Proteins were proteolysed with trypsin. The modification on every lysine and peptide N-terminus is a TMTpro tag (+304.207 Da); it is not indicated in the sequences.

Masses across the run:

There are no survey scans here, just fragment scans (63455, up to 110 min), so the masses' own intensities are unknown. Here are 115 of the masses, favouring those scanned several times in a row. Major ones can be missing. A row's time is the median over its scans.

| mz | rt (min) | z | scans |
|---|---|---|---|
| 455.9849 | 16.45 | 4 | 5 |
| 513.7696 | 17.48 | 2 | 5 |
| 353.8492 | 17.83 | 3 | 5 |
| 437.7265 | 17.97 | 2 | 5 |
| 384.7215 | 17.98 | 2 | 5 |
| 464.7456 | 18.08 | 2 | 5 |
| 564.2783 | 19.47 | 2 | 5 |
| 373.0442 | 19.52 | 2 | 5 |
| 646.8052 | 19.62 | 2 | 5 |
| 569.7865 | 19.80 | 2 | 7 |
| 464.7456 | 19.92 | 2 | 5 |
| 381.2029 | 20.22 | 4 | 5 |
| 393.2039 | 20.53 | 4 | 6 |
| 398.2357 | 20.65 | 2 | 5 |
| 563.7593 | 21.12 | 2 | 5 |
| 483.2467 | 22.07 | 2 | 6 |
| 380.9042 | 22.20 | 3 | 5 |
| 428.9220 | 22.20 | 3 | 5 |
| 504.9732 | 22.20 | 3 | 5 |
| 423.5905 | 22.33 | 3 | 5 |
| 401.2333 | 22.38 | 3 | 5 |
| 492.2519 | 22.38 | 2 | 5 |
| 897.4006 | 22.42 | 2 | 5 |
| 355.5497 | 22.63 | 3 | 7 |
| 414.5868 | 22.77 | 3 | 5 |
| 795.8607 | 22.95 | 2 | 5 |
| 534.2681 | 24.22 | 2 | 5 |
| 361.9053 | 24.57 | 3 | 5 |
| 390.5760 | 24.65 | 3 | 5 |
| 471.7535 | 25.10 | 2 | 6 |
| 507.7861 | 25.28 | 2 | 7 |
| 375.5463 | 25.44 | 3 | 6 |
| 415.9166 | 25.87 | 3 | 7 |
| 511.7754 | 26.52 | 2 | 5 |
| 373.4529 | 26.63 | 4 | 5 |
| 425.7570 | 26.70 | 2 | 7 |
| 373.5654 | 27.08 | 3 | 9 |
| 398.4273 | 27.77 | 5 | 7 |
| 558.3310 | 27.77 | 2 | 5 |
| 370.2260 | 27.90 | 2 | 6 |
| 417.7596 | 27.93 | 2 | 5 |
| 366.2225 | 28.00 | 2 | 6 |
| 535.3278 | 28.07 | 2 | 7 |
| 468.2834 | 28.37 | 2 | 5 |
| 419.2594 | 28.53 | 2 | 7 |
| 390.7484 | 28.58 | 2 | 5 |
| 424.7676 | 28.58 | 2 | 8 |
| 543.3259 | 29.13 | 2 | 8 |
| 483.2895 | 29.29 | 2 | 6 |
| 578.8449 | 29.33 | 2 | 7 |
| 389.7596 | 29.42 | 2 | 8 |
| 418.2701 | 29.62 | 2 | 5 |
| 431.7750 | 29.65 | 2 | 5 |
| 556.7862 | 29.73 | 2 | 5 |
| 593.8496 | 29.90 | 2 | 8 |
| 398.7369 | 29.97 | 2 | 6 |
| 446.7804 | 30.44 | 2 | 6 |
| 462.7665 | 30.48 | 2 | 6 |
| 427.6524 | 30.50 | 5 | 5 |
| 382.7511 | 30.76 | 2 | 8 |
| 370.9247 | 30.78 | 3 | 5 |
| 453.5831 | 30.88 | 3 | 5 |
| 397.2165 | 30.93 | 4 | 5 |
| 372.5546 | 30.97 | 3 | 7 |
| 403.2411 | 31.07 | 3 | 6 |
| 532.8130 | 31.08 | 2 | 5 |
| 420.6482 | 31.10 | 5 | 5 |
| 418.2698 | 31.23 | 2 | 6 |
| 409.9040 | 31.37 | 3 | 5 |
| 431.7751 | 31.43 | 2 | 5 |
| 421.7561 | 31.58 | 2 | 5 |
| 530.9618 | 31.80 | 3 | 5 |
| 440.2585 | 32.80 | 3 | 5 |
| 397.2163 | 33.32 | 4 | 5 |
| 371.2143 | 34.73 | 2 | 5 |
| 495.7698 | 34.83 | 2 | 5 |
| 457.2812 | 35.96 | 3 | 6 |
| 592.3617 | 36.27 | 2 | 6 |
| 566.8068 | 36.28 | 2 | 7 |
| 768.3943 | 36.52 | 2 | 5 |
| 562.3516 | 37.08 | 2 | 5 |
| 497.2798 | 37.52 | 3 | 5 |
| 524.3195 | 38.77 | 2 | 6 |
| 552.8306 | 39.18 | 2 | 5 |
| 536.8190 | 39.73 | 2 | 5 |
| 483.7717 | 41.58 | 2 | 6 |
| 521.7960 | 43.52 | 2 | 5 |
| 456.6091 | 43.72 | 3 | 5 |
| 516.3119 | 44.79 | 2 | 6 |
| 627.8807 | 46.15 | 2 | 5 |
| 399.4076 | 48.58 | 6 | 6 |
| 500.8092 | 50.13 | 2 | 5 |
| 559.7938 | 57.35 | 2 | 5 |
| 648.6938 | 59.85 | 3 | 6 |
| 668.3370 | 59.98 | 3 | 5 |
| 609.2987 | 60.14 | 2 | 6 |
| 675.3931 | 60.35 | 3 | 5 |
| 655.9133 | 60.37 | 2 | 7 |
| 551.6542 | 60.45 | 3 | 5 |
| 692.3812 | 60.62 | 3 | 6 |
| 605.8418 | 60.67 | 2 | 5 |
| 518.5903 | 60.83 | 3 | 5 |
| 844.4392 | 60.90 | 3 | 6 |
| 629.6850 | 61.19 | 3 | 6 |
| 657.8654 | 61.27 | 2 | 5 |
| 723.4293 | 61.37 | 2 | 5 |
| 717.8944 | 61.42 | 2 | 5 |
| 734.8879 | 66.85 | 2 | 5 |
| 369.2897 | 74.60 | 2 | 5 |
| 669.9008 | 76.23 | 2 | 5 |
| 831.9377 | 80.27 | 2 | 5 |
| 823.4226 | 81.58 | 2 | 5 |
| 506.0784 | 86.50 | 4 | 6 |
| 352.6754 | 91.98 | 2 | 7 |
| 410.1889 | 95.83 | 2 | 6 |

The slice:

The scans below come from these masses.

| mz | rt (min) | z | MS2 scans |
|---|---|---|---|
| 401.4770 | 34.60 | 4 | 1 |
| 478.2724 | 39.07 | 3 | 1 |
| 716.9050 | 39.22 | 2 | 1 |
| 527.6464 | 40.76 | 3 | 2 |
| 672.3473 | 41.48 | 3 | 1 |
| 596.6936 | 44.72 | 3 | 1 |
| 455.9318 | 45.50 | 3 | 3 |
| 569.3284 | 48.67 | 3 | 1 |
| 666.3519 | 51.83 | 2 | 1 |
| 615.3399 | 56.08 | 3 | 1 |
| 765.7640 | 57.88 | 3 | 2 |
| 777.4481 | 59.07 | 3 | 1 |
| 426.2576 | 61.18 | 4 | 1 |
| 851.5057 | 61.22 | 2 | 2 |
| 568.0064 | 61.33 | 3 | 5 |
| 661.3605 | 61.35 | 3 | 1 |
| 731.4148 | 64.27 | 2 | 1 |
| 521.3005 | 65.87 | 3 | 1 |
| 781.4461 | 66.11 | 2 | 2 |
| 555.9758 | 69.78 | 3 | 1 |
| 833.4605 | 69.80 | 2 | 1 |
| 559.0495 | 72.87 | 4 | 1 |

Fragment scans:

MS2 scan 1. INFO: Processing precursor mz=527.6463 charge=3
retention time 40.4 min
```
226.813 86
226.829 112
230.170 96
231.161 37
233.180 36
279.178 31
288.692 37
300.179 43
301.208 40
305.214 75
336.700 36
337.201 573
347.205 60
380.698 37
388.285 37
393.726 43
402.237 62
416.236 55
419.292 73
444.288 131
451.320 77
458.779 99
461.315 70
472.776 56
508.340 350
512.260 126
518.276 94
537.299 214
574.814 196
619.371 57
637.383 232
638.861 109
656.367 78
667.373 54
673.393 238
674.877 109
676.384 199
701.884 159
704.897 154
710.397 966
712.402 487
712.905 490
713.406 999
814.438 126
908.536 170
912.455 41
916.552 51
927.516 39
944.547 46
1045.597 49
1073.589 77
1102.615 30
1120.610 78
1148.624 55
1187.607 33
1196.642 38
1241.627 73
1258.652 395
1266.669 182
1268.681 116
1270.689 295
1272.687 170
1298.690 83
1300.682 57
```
Top hit: RPDGTLEGK
Chance of being right: 99%
Explained peaks:
231.161  b1(2+)
305.214  cleaved tag
337.201  b3(2+)
416.236  b5(2+)
451.320  y1
461.315  b1
472.776  b6(2+)
508.340  y2
537.299  b7(2+)
619.371  y3-H2O
637.383  y3
656.367  b3-NH3
673.393  b3
712.402  b4-H2O
814.438  b5-NH3
908.536  y6
916.552  a6
927.516  b6-NH3
944.547  b6
1045.597  a7
1073.589  b7
1102.615  y8-H2O
1120.610  y8

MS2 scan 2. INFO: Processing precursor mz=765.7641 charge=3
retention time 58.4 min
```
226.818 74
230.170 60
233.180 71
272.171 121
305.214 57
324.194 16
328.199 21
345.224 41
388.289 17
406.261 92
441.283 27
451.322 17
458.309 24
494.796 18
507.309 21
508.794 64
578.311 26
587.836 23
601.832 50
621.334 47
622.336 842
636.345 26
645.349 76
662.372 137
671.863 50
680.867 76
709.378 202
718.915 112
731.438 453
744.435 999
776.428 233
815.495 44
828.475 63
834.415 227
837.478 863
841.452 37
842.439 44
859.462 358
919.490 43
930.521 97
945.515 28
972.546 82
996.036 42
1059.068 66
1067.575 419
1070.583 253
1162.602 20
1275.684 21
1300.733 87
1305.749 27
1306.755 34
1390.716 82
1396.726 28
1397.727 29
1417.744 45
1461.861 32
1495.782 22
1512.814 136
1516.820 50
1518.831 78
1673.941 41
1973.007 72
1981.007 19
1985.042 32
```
Top hit: TTDPDGKIN(deam)GTQLGLR
Chance of being right: 99%
Explained peaks:
305.214  cleaved tag
328.199  y3-NH3
345.224  y3
406.261  b1
441.283  y4-NH3
458.309  y4
507.309  b2
622.336  b3
662.372  b7(2+)
718.915  b8(2+)
731.438  y11(2+)
744.435  y7
776.428  b9(2+)
815.495  int. PDGKI
828.475  y13-H2O(2+)
834.415  b5
837.478  y13(2+)
841.452  y8-H2O
842.439  y8-NH3
859.462  y8
919.490  b12(2+)
930.521  int. PDGKIN(deam)
945.515  y15(2+)
972.546  y9
996.036  b14-NH3(2+)
1461.861  y11
1673.941  y13

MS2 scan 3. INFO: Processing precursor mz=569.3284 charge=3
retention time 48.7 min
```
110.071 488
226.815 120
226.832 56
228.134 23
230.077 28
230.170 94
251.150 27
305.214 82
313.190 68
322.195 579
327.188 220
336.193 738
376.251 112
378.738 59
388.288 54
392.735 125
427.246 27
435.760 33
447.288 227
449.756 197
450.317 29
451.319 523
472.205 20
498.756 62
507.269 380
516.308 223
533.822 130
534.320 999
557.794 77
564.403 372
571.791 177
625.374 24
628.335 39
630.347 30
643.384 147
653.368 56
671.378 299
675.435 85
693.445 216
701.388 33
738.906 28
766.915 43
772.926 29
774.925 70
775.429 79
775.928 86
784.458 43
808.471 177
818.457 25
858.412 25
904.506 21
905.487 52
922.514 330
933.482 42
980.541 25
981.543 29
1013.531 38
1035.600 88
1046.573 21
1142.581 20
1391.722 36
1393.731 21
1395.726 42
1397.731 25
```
Top hit: AASHLNDELK
Chance of being right: 99%
Explained peaks:
110.071  Imm-H
228.134  int. LN
230.077  int. ND
251.150  int. HL
305.214  cleaved tag
327.188  b4-H2O(2+)
336.193  b4(2+)
376.251  b1
392.735  b5(2+)
447.288  b2
449.756  b6(2+)
451.319  y1
472.205  int. LNDE
498.756  b7-NH3(2+)
507.269  b7(2+)
516.308  b3-H2O
534.320  b3
564.403  y2
571.791  b8(2+)
628.335  b9(2+)
630.347  y8(2+)
643.384  a4
653.368  b4-H2O
671.378  b4
675.435  y3-H2O
693.445  y3
784.458  b5
808.471  y4
904.506  y5-H2O
905.487  y5-NH3
922.514  y5
1013.531  b7
1035.600  y6
1142.581  b8

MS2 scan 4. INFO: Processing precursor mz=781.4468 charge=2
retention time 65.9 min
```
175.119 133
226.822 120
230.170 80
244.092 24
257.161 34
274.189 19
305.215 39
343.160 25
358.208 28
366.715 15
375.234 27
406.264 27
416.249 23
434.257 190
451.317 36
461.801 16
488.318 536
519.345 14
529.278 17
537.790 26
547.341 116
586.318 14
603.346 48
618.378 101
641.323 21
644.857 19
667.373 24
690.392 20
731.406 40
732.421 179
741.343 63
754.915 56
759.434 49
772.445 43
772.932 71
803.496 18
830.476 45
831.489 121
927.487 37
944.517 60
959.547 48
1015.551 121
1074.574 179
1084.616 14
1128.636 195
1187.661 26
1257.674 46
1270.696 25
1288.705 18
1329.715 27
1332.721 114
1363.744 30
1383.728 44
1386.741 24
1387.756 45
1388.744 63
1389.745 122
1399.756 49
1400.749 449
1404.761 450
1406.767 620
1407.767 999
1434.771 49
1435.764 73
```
Top hit: ELANVQDLTVR
Chance of being right: 99%
Explained peaks:
175.119  y1
257.161  y2-NH3
274.189  y2
305.215  cleaved tag
343.160  int. VQD
358.208  y3-NH3
375.234  y3
406.264  a1
434.257  b1
488.318  y4
519.345  a2
547.341  b2
586.318  y5-NH3
603.346  y5
618.378  b3
731.406  y6
732.421  b4
772.445  precursor-H2O(2+)
772.932  precursor-NH3(2+)
803.496  a5
830.476  y7
831.489  b5
927.487  y8-NH3
944.517  y8
959.547  b6
1015.551  y9
1074.574  b7
1128.636  y10
1187.661  b8
1270.696  b9-H2O
1288.705  b9

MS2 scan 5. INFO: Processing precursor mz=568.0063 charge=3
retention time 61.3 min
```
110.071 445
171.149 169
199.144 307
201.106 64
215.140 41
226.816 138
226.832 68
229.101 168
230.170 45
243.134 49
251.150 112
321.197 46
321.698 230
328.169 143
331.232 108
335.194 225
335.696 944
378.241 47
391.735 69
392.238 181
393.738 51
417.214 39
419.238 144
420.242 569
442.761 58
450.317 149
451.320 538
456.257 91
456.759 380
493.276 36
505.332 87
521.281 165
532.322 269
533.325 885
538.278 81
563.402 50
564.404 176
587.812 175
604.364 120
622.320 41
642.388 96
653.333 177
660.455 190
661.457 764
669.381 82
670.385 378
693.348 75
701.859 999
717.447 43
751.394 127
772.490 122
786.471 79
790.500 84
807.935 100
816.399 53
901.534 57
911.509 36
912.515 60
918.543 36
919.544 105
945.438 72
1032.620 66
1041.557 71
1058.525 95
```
Top hit: DIHLEEPIK
Chance of being right: 99%
Explained peaks:
110.071  Imm-H
215.140  int. LE-CO
243.134  int. LE
251.150  int. IH
331.232  y3(2+)
335.696  b3(2+)
392.238  b4(2+)
420.242  b1
451.320  y1
456.759  b5(2+)
493.276  int. IHLE
505.332  a2
521.281  b6(2+)
533.325  b2
564.404  y2
642.388  a3
661.457  y3
670.385  b3
772.490  y4-H2O
790.500  y4
901.534  y5-H2O
912.515  b5
919.544  y5
1032.620  y6
1041.557  b6

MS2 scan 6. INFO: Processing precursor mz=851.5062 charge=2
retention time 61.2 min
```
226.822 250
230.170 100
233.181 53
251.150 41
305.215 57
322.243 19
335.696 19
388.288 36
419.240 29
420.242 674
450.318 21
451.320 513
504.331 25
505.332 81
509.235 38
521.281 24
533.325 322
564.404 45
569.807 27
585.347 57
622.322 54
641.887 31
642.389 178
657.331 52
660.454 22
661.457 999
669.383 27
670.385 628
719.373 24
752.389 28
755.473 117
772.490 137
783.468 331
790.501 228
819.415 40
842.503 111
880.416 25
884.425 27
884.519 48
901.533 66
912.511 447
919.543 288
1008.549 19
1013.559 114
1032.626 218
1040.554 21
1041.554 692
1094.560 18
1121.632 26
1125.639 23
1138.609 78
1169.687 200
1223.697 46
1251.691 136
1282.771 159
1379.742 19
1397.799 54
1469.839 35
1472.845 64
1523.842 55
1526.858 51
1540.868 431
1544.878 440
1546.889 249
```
Same neutral mass as scan 5, in a different charge state and at about the same time. The peaks in common include that scan's b6, b6(2+), y1, y2, y3, y4, y5 and y6.
Top hit: DIHLEEPIK
Chance of being right: 99%
Explained peaks:
251.150  int. IH
305.215  cleaved tag
420.242  b1
451.320  y1
505.332  a2
509.235  int. HLEE
521.281  b6(2+)
533.325  b2
564.404  y2
569.807  b7(2+)
585.347  y7(2+)
641.887  y8(2+)
642.389  a3
661.457  y3
670.385  b3
755.473  a4
772.490  y4-H2O
783.468  b4
790.501  y4
842.503  precursor-H2O(2+)
884.519  a5
901.533  y5-H2O
912.511  b5
919.543  y5
1013.559  a6
1032.626  y6
1041.554  b6
1138.609  b7
1169.687  y7
1223.697  a8
1251.691  b8
1282.771  y8

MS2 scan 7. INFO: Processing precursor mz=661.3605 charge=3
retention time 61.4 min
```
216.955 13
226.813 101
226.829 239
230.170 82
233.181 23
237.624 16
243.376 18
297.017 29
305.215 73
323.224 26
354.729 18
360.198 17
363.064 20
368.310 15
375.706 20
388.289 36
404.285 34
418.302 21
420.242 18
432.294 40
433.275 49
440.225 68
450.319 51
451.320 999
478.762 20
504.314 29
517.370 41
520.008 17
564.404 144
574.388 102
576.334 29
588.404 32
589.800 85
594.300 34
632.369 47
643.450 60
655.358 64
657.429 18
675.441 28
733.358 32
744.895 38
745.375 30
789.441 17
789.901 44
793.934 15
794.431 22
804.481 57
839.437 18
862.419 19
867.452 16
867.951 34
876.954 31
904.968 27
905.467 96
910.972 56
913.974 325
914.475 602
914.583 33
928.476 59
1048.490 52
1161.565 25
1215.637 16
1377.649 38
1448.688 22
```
Top hit: VIASELGEERFSQGR
Chance of being right: 99%
Explained peaks:
305.215  cleaved tag
360.198  y3
375.706  y6(2+)
404.285  b1
440.225  y7(2+)
517.370  b2
588.404  b3
589.800  y10(2+)
594.300  y5
655.358  precursor-H2O(3+)
657.429  b4-H2O
675.441  b4
733.358  y13(2+)
789.901  y14(2+)
804.481  b5
862.419  y7-NH3
867.452  b13-NH3(2+)
1048.490  y9-NH3
1161.565  y10-NH3
1377.649  y12-NH3
1448.688  y13-NH3

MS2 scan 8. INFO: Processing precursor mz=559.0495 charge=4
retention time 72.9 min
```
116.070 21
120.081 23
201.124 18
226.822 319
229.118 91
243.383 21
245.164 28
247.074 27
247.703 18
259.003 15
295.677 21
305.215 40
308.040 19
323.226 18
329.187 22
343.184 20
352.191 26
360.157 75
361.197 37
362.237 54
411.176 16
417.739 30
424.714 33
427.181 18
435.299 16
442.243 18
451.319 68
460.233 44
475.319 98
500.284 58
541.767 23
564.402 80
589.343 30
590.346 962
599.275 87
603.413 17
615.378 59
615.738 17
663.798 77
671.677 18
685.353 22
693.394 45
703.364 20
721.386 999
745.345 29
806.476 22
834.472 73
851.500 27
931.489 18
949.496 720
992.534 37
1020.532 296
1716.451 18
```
Top hit: QDHYAYDEFPVLK
Chance of being right: 90%
Explained peaks:
120.081  Imm-F
305.215  cleaved tag
343.184  b3(2+)
424.714  b4(2+)
451.319  y1
460.233  b5(2+)
541.767  b6(2+)
564.402  y2
599.275  b7(2+)
663.798  b8(2+)
685.353  b3
693.394  y9(2+)

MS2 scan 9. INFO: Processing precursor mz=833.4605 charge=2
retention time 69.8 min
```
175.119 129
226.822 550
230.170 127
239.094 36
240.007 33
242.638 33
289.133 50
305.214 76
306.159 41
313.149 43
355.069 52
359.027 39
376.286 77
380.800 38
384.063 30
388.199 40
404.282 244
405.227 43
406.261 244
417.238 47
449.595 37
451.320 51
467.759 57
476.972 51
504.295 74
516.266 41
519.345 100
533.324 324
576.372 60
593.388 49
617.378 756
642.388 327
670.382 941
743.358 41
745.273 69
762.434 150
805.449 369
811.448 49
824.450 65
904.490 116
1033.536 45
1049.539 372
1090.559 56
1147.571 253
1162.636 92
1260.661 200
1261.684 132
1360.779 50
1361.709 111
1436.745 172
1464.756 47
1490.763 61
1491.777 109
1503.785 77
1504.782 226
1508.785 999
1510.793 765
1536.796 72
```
Top hit: TLGGEATDIVVMR
Chance of being right: 99%
Explained peaks:
175.119  y1
289.133  y2-NH3
305.214  cleaved tag
306.159  y2
388.199  y3-NH3
405.227  y3
406.261  b1
417.238  y7(2+)
504.295  y4
519.345  b2
576.372  b3
617.378  y5
762.434  b5
824.450  precursor-H2O(2+)
904.490  y8
1033.536  y9
1049.539  b8
1090.559  y10
1147.571  y11
1162.636  b9
1260.661  y12
1261.684  b10
1360.779  b11
1491.777  b12

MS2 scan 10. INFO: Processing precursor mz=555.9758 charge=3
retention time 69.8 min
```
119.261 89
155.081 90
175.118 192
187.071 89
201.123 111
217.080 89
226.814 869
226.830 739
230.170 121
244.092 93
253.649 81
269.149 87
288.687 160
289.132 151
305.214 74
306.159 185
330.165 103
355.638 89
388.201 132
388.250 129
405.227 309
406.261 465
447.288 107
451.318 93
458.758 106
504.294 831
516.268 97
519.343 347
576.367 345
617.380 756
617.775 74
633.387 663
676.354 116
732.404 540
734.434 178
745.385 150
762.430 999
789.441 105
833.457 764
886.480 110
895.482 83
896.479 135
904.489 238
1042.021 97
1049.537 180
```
Same neutral mass as scan 9, at another charge and at about the same time. Shared peaks include that scan's b5, b8, y1, y2, y3, y4, y5 and y8.
Top hit: TLGGEATDIVVMR
Chance of being right: 99%
Explained peaks:
175.118  y1
187.071  int. GE
217.080  int. TD
244.092  int. GGE
289.132  y2-NH3
305.214  cleaved tag
306.159  y2
330.165  int. TDI
388.201  y3-NH3
405.227  y3
406.261  b1
504.294  y4
519.343  b2
576.367  b3
617.380  y5
633.387  b4
732.404  y6
734.434  a5
762.430  b5
833.457  precursor(2+)
886.480  y8-H2O
904.489  y8
1049.537  b8

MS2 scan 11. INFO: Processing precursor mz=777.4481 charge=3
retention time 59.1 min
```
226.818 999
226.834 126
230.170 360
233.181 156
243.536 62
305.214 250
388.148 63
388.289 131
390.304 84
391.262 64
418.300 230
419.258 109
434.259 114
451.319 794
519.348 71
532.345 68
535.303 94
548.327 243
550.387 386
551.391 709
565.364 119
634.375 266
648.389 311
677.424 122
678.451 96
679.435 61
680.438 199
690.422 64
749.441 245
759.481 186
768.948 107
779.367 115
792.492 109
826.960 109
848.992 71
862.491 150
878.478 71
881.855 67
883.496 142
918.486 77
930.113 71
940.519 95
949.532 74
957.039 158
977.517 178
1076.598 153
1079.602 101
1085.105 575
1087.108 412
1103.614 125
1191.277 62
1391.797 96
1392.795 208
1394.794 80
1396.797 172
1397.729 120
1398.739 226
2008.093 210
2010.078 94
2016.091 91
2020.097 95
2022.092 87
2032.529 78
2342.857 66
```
Top hit: ITDVEDEKNLNK
Chance of being right: 99%
Explained peaks:
305.214  cleaved tag
390.304  a1
418.300  b1
451.319  y1
519.348  b2
565.364  y2
634.375  b3
677.424  y6(2+)
678.451  y3
792.492  y4
826.960  b9(2+)
848.992  y9(2+)
862.491  b5
883.496  b10(2+)
940.519  b11(2+)
957.039  y11(2+)
977.517  b6

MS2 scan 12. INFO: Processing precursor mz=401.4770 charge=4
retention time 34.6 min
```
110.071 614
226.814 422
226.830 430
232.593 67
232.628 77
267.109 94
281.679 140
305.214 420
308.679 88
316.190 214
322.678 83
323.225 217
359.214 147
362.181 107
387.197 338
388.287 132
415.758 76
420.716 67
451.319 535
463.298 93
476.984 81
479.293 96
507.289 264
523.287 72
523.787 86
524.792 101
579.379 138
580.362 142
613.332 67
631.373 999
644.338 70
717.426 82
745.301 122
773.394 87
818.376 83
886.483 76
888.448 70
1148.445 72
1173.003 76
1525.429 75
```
Top hit: W(ox)HELHEK
Chance of being right: 75%
Runners-up: anything else [25%]
Explained peaks:
110.071  Imm-H
281.679  y2-H2O(2+)
305.214  cleaved tag
322.678  b2(2+)
359.214  y3(2+)
387.197  b3(2+)
415.758  y4(2+)
451.319  y1
479.293  a1
507.289  b1
580.362  y2
644.338  b2
717.426  y3
773.394  b3
886.483  b4

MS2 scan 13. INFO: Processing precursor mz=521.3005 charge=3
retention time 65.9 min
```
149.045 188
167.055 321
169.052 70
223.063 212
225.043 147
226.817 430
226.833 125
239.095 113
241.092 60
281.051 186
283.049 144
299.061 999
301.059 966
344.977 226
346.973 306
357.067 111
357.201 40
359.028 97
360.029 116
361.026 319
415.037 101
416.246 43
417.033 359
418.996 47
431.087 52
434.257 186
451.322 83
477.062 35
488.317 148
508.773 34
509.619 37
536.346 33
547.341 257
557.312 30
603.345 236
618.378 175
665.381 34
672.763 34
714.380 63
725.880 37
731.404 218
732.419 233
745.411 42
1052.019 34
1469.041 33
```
Same neutral mass as scan 4, at another charge and at about the same time. Recurring here: scan 4's b1, b2, b3, b4, y4, y5 and y6.
Top hit: ELANVQDLTVR
Chance of being right: 99%
Explained peaks:
357.201  y6-H2O(2+)
434.257  b1
488.317  y4
547.341  b2
603.345  y5
618.378  b3
714.380  y6-NH3
731.404  y6
732.419  b4

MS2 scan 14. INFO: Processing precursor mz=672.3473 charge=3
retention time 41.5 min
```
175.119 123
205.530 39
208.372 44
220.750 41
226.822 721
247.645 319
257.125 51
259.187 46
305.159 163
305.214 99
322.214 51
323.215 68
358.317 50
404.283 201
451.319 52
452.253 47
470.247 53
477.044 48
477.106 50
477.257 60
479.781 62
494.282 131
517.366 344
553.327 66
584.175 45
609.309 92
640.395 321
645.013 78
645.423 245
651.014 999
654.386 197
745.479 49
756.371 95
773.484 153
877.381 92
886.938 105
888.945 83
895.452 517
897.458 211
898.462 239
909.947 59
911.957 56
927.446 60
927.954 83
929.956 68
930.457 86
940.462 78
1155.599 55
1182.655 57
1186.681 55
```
Top hit: VIQQQGVSM(ox)DDYRR
Chance of being right: 99%
Explained peaks:
175.119  y1
247.645  y3(2+)
305.159  y4(2+)
305.214  cleaved tag
404.283  b1
477.257  y3-NH3
494.282  y3
517.366  b2
609.309  y4
645.423  b3
651.014  precursor-CH4SO(3+)
773.484  b4
911.957  b13-H2O(2+)

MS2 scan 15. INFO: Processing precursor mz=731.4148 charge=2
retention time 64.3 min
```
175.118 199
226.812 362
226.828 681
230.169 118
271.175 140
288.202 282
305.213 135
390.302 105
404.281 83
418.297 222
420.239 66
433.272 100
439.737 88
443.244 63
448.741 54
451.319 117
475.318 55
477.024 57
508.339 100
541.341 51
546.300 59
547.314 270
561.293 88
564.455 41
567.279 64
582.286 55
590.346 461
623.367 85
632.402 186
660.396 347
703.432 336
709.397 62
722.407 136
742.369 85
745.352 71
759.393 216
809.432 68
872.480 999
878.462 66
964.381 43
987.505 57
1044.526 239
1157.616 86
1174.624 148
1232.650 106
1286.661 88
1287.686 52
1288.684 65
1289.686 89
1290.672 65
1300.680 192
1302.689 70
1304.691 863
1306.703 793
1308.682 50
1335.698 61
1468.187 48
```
Top hit: LGDIEADGVIR
Chance of being right: 99%
Explained peaks:
175.118  y1
271.175  y2-NH3
288.202  y2
305.213  cleaved tag
390.302  a1
418.297  b1
475.318  b2
590.346  b3
703.432  b4
722.407  precursor-H2O(2+)
742.369  y7-NH3
759.393  y7
872.480  y8
987.505  y9
1044.526  y10
1174.624  b9

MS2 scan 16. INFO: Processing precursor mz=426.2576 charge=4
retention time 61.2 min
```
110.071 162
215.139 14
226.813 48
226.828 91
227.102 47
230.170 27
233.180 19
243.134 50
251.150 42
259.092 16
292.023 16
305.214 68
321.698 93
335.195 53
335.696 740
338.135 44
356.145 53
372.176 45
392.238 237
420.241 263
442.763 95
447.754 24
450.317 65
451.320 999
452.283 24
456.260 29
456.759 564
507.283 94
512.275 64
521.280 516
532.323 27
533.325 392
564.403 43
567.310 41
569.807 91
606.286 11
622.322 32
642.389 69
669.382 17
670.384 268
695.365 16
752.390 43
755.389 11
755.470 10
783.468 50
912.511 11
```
The same neutral mass as scan 6, at another charge and at about the same time. Shared peaks include scan 6's b2, b3, b4, b5, b6(2+), b7(2+), y1 and y2.
Top hit: DIHLEEPIK
Chance of being right: 99%
Explained peaks:
110.071  Imm-H
215.139  int. LE-CO
227.102  int. EP
243.134  int. LE
251.150  int. IH
259.092  int. EE
305.214  cleaved tag
335.696  b3(2+)
338.135  int. EEP-H2O
356.145  int. EEP
372.176  int. LEE
392.238  b4(2+)
420.241  b1
447.754  b5-H2O(2+)
451.320  y1
456.759  b5(2+)
512.275  b6-H2O(2+)
521.280  b6(2+)
533.325  b2
564.403  y2
569.807  b7(2+)
642.389  a3
670.384  b3
755.470  a4
783.468  b4
912.511  b5

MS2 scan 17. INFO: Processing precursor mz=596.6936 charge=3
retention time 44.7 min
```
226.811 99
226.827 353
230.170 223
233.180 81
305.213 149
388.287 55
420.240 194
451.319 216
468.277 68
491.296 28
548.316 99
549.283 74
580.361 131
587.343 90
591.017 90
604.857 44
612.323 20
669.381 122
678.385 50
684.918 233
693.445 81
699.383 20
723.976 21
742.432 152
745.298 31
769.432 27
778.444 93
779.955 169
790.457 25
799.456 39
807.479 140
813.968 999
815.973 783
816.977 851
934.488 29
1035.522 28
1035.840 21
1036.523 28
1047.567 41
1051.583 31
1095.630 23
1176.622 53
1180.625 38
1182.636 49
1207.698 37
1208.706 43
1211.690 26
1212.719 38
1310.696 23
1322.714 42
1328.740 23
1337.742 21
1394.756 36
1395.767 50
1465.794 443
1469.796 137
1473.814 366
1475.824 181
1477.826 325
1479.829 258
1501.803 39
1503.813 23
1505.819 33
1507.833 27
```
Top hit: DEKNLEK
Chance of being right: 99%
Explained peaks:
305.213  cleaved tag
420.240  b1
451.319  y1
491.296  b3(2+)
548.316  b4(2+)
549.283  b2
580.361  y2
591.017  precursor-NH3(3+)
604.857  b5(2+)
669.381  b6(2+)
684.918  y6(2+)
693.445  y3
790.457  y4-NH3
1095.630  b4
1208.706  b5
1337.742  b6

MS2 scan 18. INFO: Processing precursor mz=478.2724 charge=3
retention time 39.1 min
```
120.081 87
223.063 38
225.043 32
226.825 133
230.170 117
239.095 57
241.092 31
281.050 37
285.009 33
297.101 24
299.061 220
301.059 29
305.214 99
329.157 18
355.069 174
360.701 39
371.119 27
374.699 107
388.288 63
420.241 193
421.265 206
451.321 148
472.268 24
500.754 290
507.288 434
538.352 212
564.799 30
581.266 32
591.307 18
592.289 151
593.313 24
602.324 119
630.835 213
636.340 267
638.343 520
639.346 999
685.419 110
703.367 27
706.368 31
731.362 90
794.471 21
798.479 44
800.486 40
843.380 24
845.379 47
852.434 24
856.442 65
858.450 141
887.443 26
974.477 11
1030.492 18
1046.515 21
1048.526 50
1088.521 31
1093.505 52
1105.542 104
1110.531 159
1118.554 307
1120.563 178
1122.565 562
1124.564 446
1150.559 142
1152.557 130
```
Top hit: DGDRFSK
Chance of being right: 98%
Explained peaks:
120.081  Imm-F
305.214  cleaved tag
329.157  int. GDR
374.699  b4(2+)
420.241  b1
421.265  y4(2+)
451.321  y1
472.268  precursor-H2O(3+)
507.288  y6(2+)
538.352  y2
592.289  b3
685.419  y3
731.362  b4-NH3

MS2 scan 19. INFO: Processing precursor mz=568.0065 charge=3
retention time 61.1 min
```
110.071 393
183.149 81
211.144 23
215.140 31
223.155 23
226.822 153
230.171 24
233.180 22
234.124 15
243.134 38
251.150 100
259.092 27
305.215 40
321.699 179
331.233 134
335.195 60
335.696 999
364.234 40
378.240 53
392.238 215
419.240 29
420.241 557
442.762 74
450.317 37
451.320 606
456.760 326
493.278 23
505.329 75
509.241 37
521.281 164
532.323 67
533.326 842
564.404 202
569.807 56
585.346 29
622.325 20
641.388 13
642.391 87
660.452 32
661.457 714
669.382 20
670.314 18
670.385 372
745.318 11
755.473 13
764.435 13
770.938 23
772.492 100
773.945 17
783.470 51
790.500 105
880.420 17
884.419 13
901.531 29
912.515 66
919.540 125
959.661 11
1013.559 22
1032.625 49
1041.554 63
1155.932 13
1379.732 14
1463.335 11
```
The same neutral mass as scan 6, in a different charge state and at about the same time. The peaks in common include that scan's b7(2+), y1, y2, y3, y4, y5, y6 and y7(2+).
Top hit: DIHLEEPIK
Chance of being right: 99%
Explained peaks:
110.071  Imm-H
183.149  int. PI-CO
211.144  int. PI
215.140  int. LE-CO
223.155  int. IH-CO
243.134  int. LE
251.150  int. IH
259.092  int. EE
305.215  cleaved tag
331.233  y3(2+)
335.696  b3(2+)
364.234  int. IHL
392.238  b4(2+)
420.241  b1
451.320  y1
456.760  b5(2+)
493.278  int. IHLE
505.329  a2
521.281  b6(2+)
533.326  b2
564.404  y2
569.807  b7(2+)
585.346  y7(2+)
642.391  a3
661.457  y3
670.385  b3
755.473  a4
772.492  y4-H2O
783.470  b4
790.500  y4
901.531  y5-H2O
912.515  b5
919.540  y5
1013.559  a6
1032.625  y6
1041.554  b6

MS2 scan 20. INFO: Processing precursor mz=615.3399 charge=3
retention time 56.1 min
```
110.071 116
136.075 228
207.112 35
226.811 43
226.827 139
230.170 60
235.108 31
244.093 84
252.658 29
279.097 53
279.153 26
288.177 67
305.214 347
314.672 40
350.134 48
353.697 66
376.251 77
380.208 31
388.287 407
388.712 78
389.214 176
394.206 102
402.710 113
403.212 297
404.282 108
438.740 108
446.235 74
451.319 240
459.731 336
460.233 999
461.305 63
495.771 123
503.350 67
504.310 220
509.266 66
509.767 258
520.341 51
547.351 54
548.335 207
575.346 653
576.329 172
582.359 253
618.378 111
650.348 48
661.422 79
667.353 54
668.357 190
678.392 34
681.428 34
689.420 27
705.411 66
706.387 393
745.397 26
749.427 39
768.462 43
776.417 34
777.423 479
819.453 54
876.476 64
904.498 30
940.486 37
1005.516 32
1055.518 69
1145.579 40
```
Top hit: VVDSNGEASVMK
Chance of being right: 90%
Explained peaks:
305.214  cleaved tag
404.282  b1
451.319  y1
503.350  b2
582.359  y2
618.378  b3
681.428  y3
705.411  b4
768.462  y4
819.453  b5
876.476  b6
1005.516  b7
1145.579  b9-H2O

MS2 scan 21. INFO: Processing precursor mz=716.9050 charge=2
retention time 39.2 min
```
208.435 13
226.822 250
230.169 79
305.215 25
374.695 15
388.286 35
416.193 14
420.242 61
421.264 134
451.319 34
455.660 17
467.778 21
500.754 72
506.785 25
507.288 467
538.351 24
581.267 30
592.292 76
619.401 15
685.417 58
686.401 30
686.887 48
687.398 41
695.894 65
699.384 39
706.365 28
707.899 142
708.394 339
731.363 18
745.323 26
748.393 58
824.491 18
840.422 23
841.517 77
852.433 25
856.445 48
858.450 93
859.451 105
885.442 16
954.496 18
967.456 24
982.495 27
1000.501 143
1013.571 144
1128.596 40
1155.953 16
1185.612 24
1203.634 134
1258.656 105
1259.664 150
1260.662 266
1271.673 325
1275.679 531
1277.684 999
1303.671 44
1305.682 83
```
The same neutral mass as scan 18, at another charge and at about the same time. The peaks in common include scan 18's b1, b3, b4(2+), y1, y2, y3, y4(2+) and y6(2+).
Top hit: DGDRFSK
Chance of being right: 95%
Explained peaks:
305.215  cleaved tag
374.695  b4(2+)
420.242  b1
421.264  y4(2+)
451.319  y1
507.288  y6(2+)
538.351  y2
592.292  b3
685.417  y3
707.899  precursor-H2O(2+)
708.394  precursor-NH3(2+)
731.363  b4-NH3
748.393  b4
824.491  y4-NH3
841.517  y4
954.496  a6
982.495  b6
1013.571  y6

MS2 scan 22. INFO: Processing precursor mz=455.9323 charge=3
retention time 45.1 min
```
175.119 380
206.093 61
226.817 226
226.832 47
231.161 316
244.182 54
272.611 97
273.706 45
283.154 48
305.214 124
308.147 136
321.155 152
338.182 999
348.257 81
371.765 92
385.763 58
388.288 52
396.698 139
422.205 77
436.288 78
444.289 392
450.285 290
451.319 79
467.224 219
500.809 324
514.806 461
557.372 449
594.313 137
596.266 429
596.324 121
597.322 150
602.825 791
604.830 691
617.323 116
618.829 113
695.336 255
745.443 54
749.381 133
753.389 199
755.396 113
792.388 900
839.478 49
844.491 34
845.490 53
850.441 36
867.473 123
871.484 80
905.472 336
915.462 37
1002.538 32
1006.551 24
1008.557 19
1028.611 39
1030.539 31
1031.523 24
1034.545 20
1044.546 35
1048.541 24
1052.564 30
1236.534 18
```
Top hit: RIPVEEYR
Chance of being right: 99%
Explained peaks:
175.119  y1
231.161  b1(2+)
305.214  cleaved tag
321.155  y2-NH3
338.182  y2
385.763  b4(2+)
396.698  y6(2+)
450.285  b5(2+)
467.224  y3
514.806  b6(2+)
557.372  b2-NH3
596.266  y4
695.336  y5
792.388  y6
905.472  y7
1028.611  b6

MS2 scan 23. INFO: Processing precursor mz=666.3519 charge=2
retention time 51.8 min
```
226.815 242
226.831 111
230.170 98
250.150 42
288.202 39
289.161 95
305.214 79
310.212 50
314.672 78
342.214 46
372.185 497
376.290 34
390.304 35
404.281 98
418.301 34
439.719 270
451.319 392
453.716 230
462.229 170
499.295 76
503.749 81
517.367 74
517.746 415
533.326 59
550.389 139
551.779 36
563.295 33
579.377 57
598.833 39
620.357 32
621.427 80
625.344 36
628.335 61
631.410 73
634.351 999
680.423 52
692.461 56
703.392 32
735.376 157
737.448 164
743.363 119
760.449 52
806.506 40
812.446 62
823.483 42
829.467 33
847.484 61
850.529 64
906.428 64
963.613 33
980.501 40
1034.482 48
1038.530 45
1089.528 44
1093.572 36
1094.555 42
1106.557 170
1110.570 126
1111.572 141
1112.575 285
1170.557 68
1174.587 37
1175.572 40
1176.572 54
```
Top hit: IDSM(ox)YNLR
Chance of being right: 90%
Explained peaks:
288.202  y2
305.214  cleaved tag
390.304  a1
418.301  b1
533.326  b2
620.357  b3
634.351  precursor-CH4SO(2+)
703.392  b4-CH4SO
735.376  y6-CH4SO
980.501  b6-CH4SO
Apparently also in the isolation window: GHEDYQIIGTQK/3 at m/z 666.37, with y1 451.319, b2 499.295, y2 579.377, b3 628.335, y3 680.423, y4 737.448, b4 743.363, y5 850.529, b5 906.428, y6 963.613, b6 1034.482

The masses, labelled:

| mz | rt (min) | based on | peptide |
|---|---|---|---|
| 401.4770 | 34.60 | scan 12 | W(ox)HELHEK (uncertain) |
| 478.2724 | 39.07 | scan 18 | DGDRFSK |
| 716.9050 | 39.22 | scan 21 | DGDRFSK |
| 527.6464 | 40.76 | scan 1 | RPDGTLEGK |
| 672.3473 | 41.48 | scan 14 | VIQQQGVSM(ox)DDYRR |
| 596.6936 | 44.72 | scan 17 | DEKNLEK |
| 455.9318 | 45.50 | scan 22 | RIPVEEYR |
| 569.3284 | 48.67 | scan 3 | AASHLNDELK |
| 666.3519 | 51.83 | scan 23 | IDSM(ox)YNLR |
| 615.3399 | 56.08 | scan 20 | VVDSNGEASVMK |
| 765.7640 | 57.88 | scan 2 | TTDPDGKIN(deam)GTQLGLR |
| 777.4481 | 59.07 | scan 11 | ITDVEDEKNLNK |
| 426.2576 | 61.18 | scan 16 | DIHLEEPIK |
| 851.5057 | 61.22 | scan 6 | DIHLEEPIK |
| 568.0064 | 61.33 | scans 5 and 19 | DIHLEEPIK |
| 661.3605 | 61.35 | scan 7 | VIASELGEERFSQGR |
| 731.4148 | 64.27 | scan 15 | LGDIEADGVIR |
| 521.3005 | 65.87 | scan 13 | ELANVQDLTVR |
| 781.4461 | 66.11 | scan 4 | ELANVQDLTVR |
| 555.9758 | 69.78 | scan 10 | TLGGEATDIVVMR |
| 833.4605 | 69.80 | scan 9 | TLGGEATDIVVMR |
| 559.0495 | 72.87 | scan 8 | QDHYAYDEFPVLK |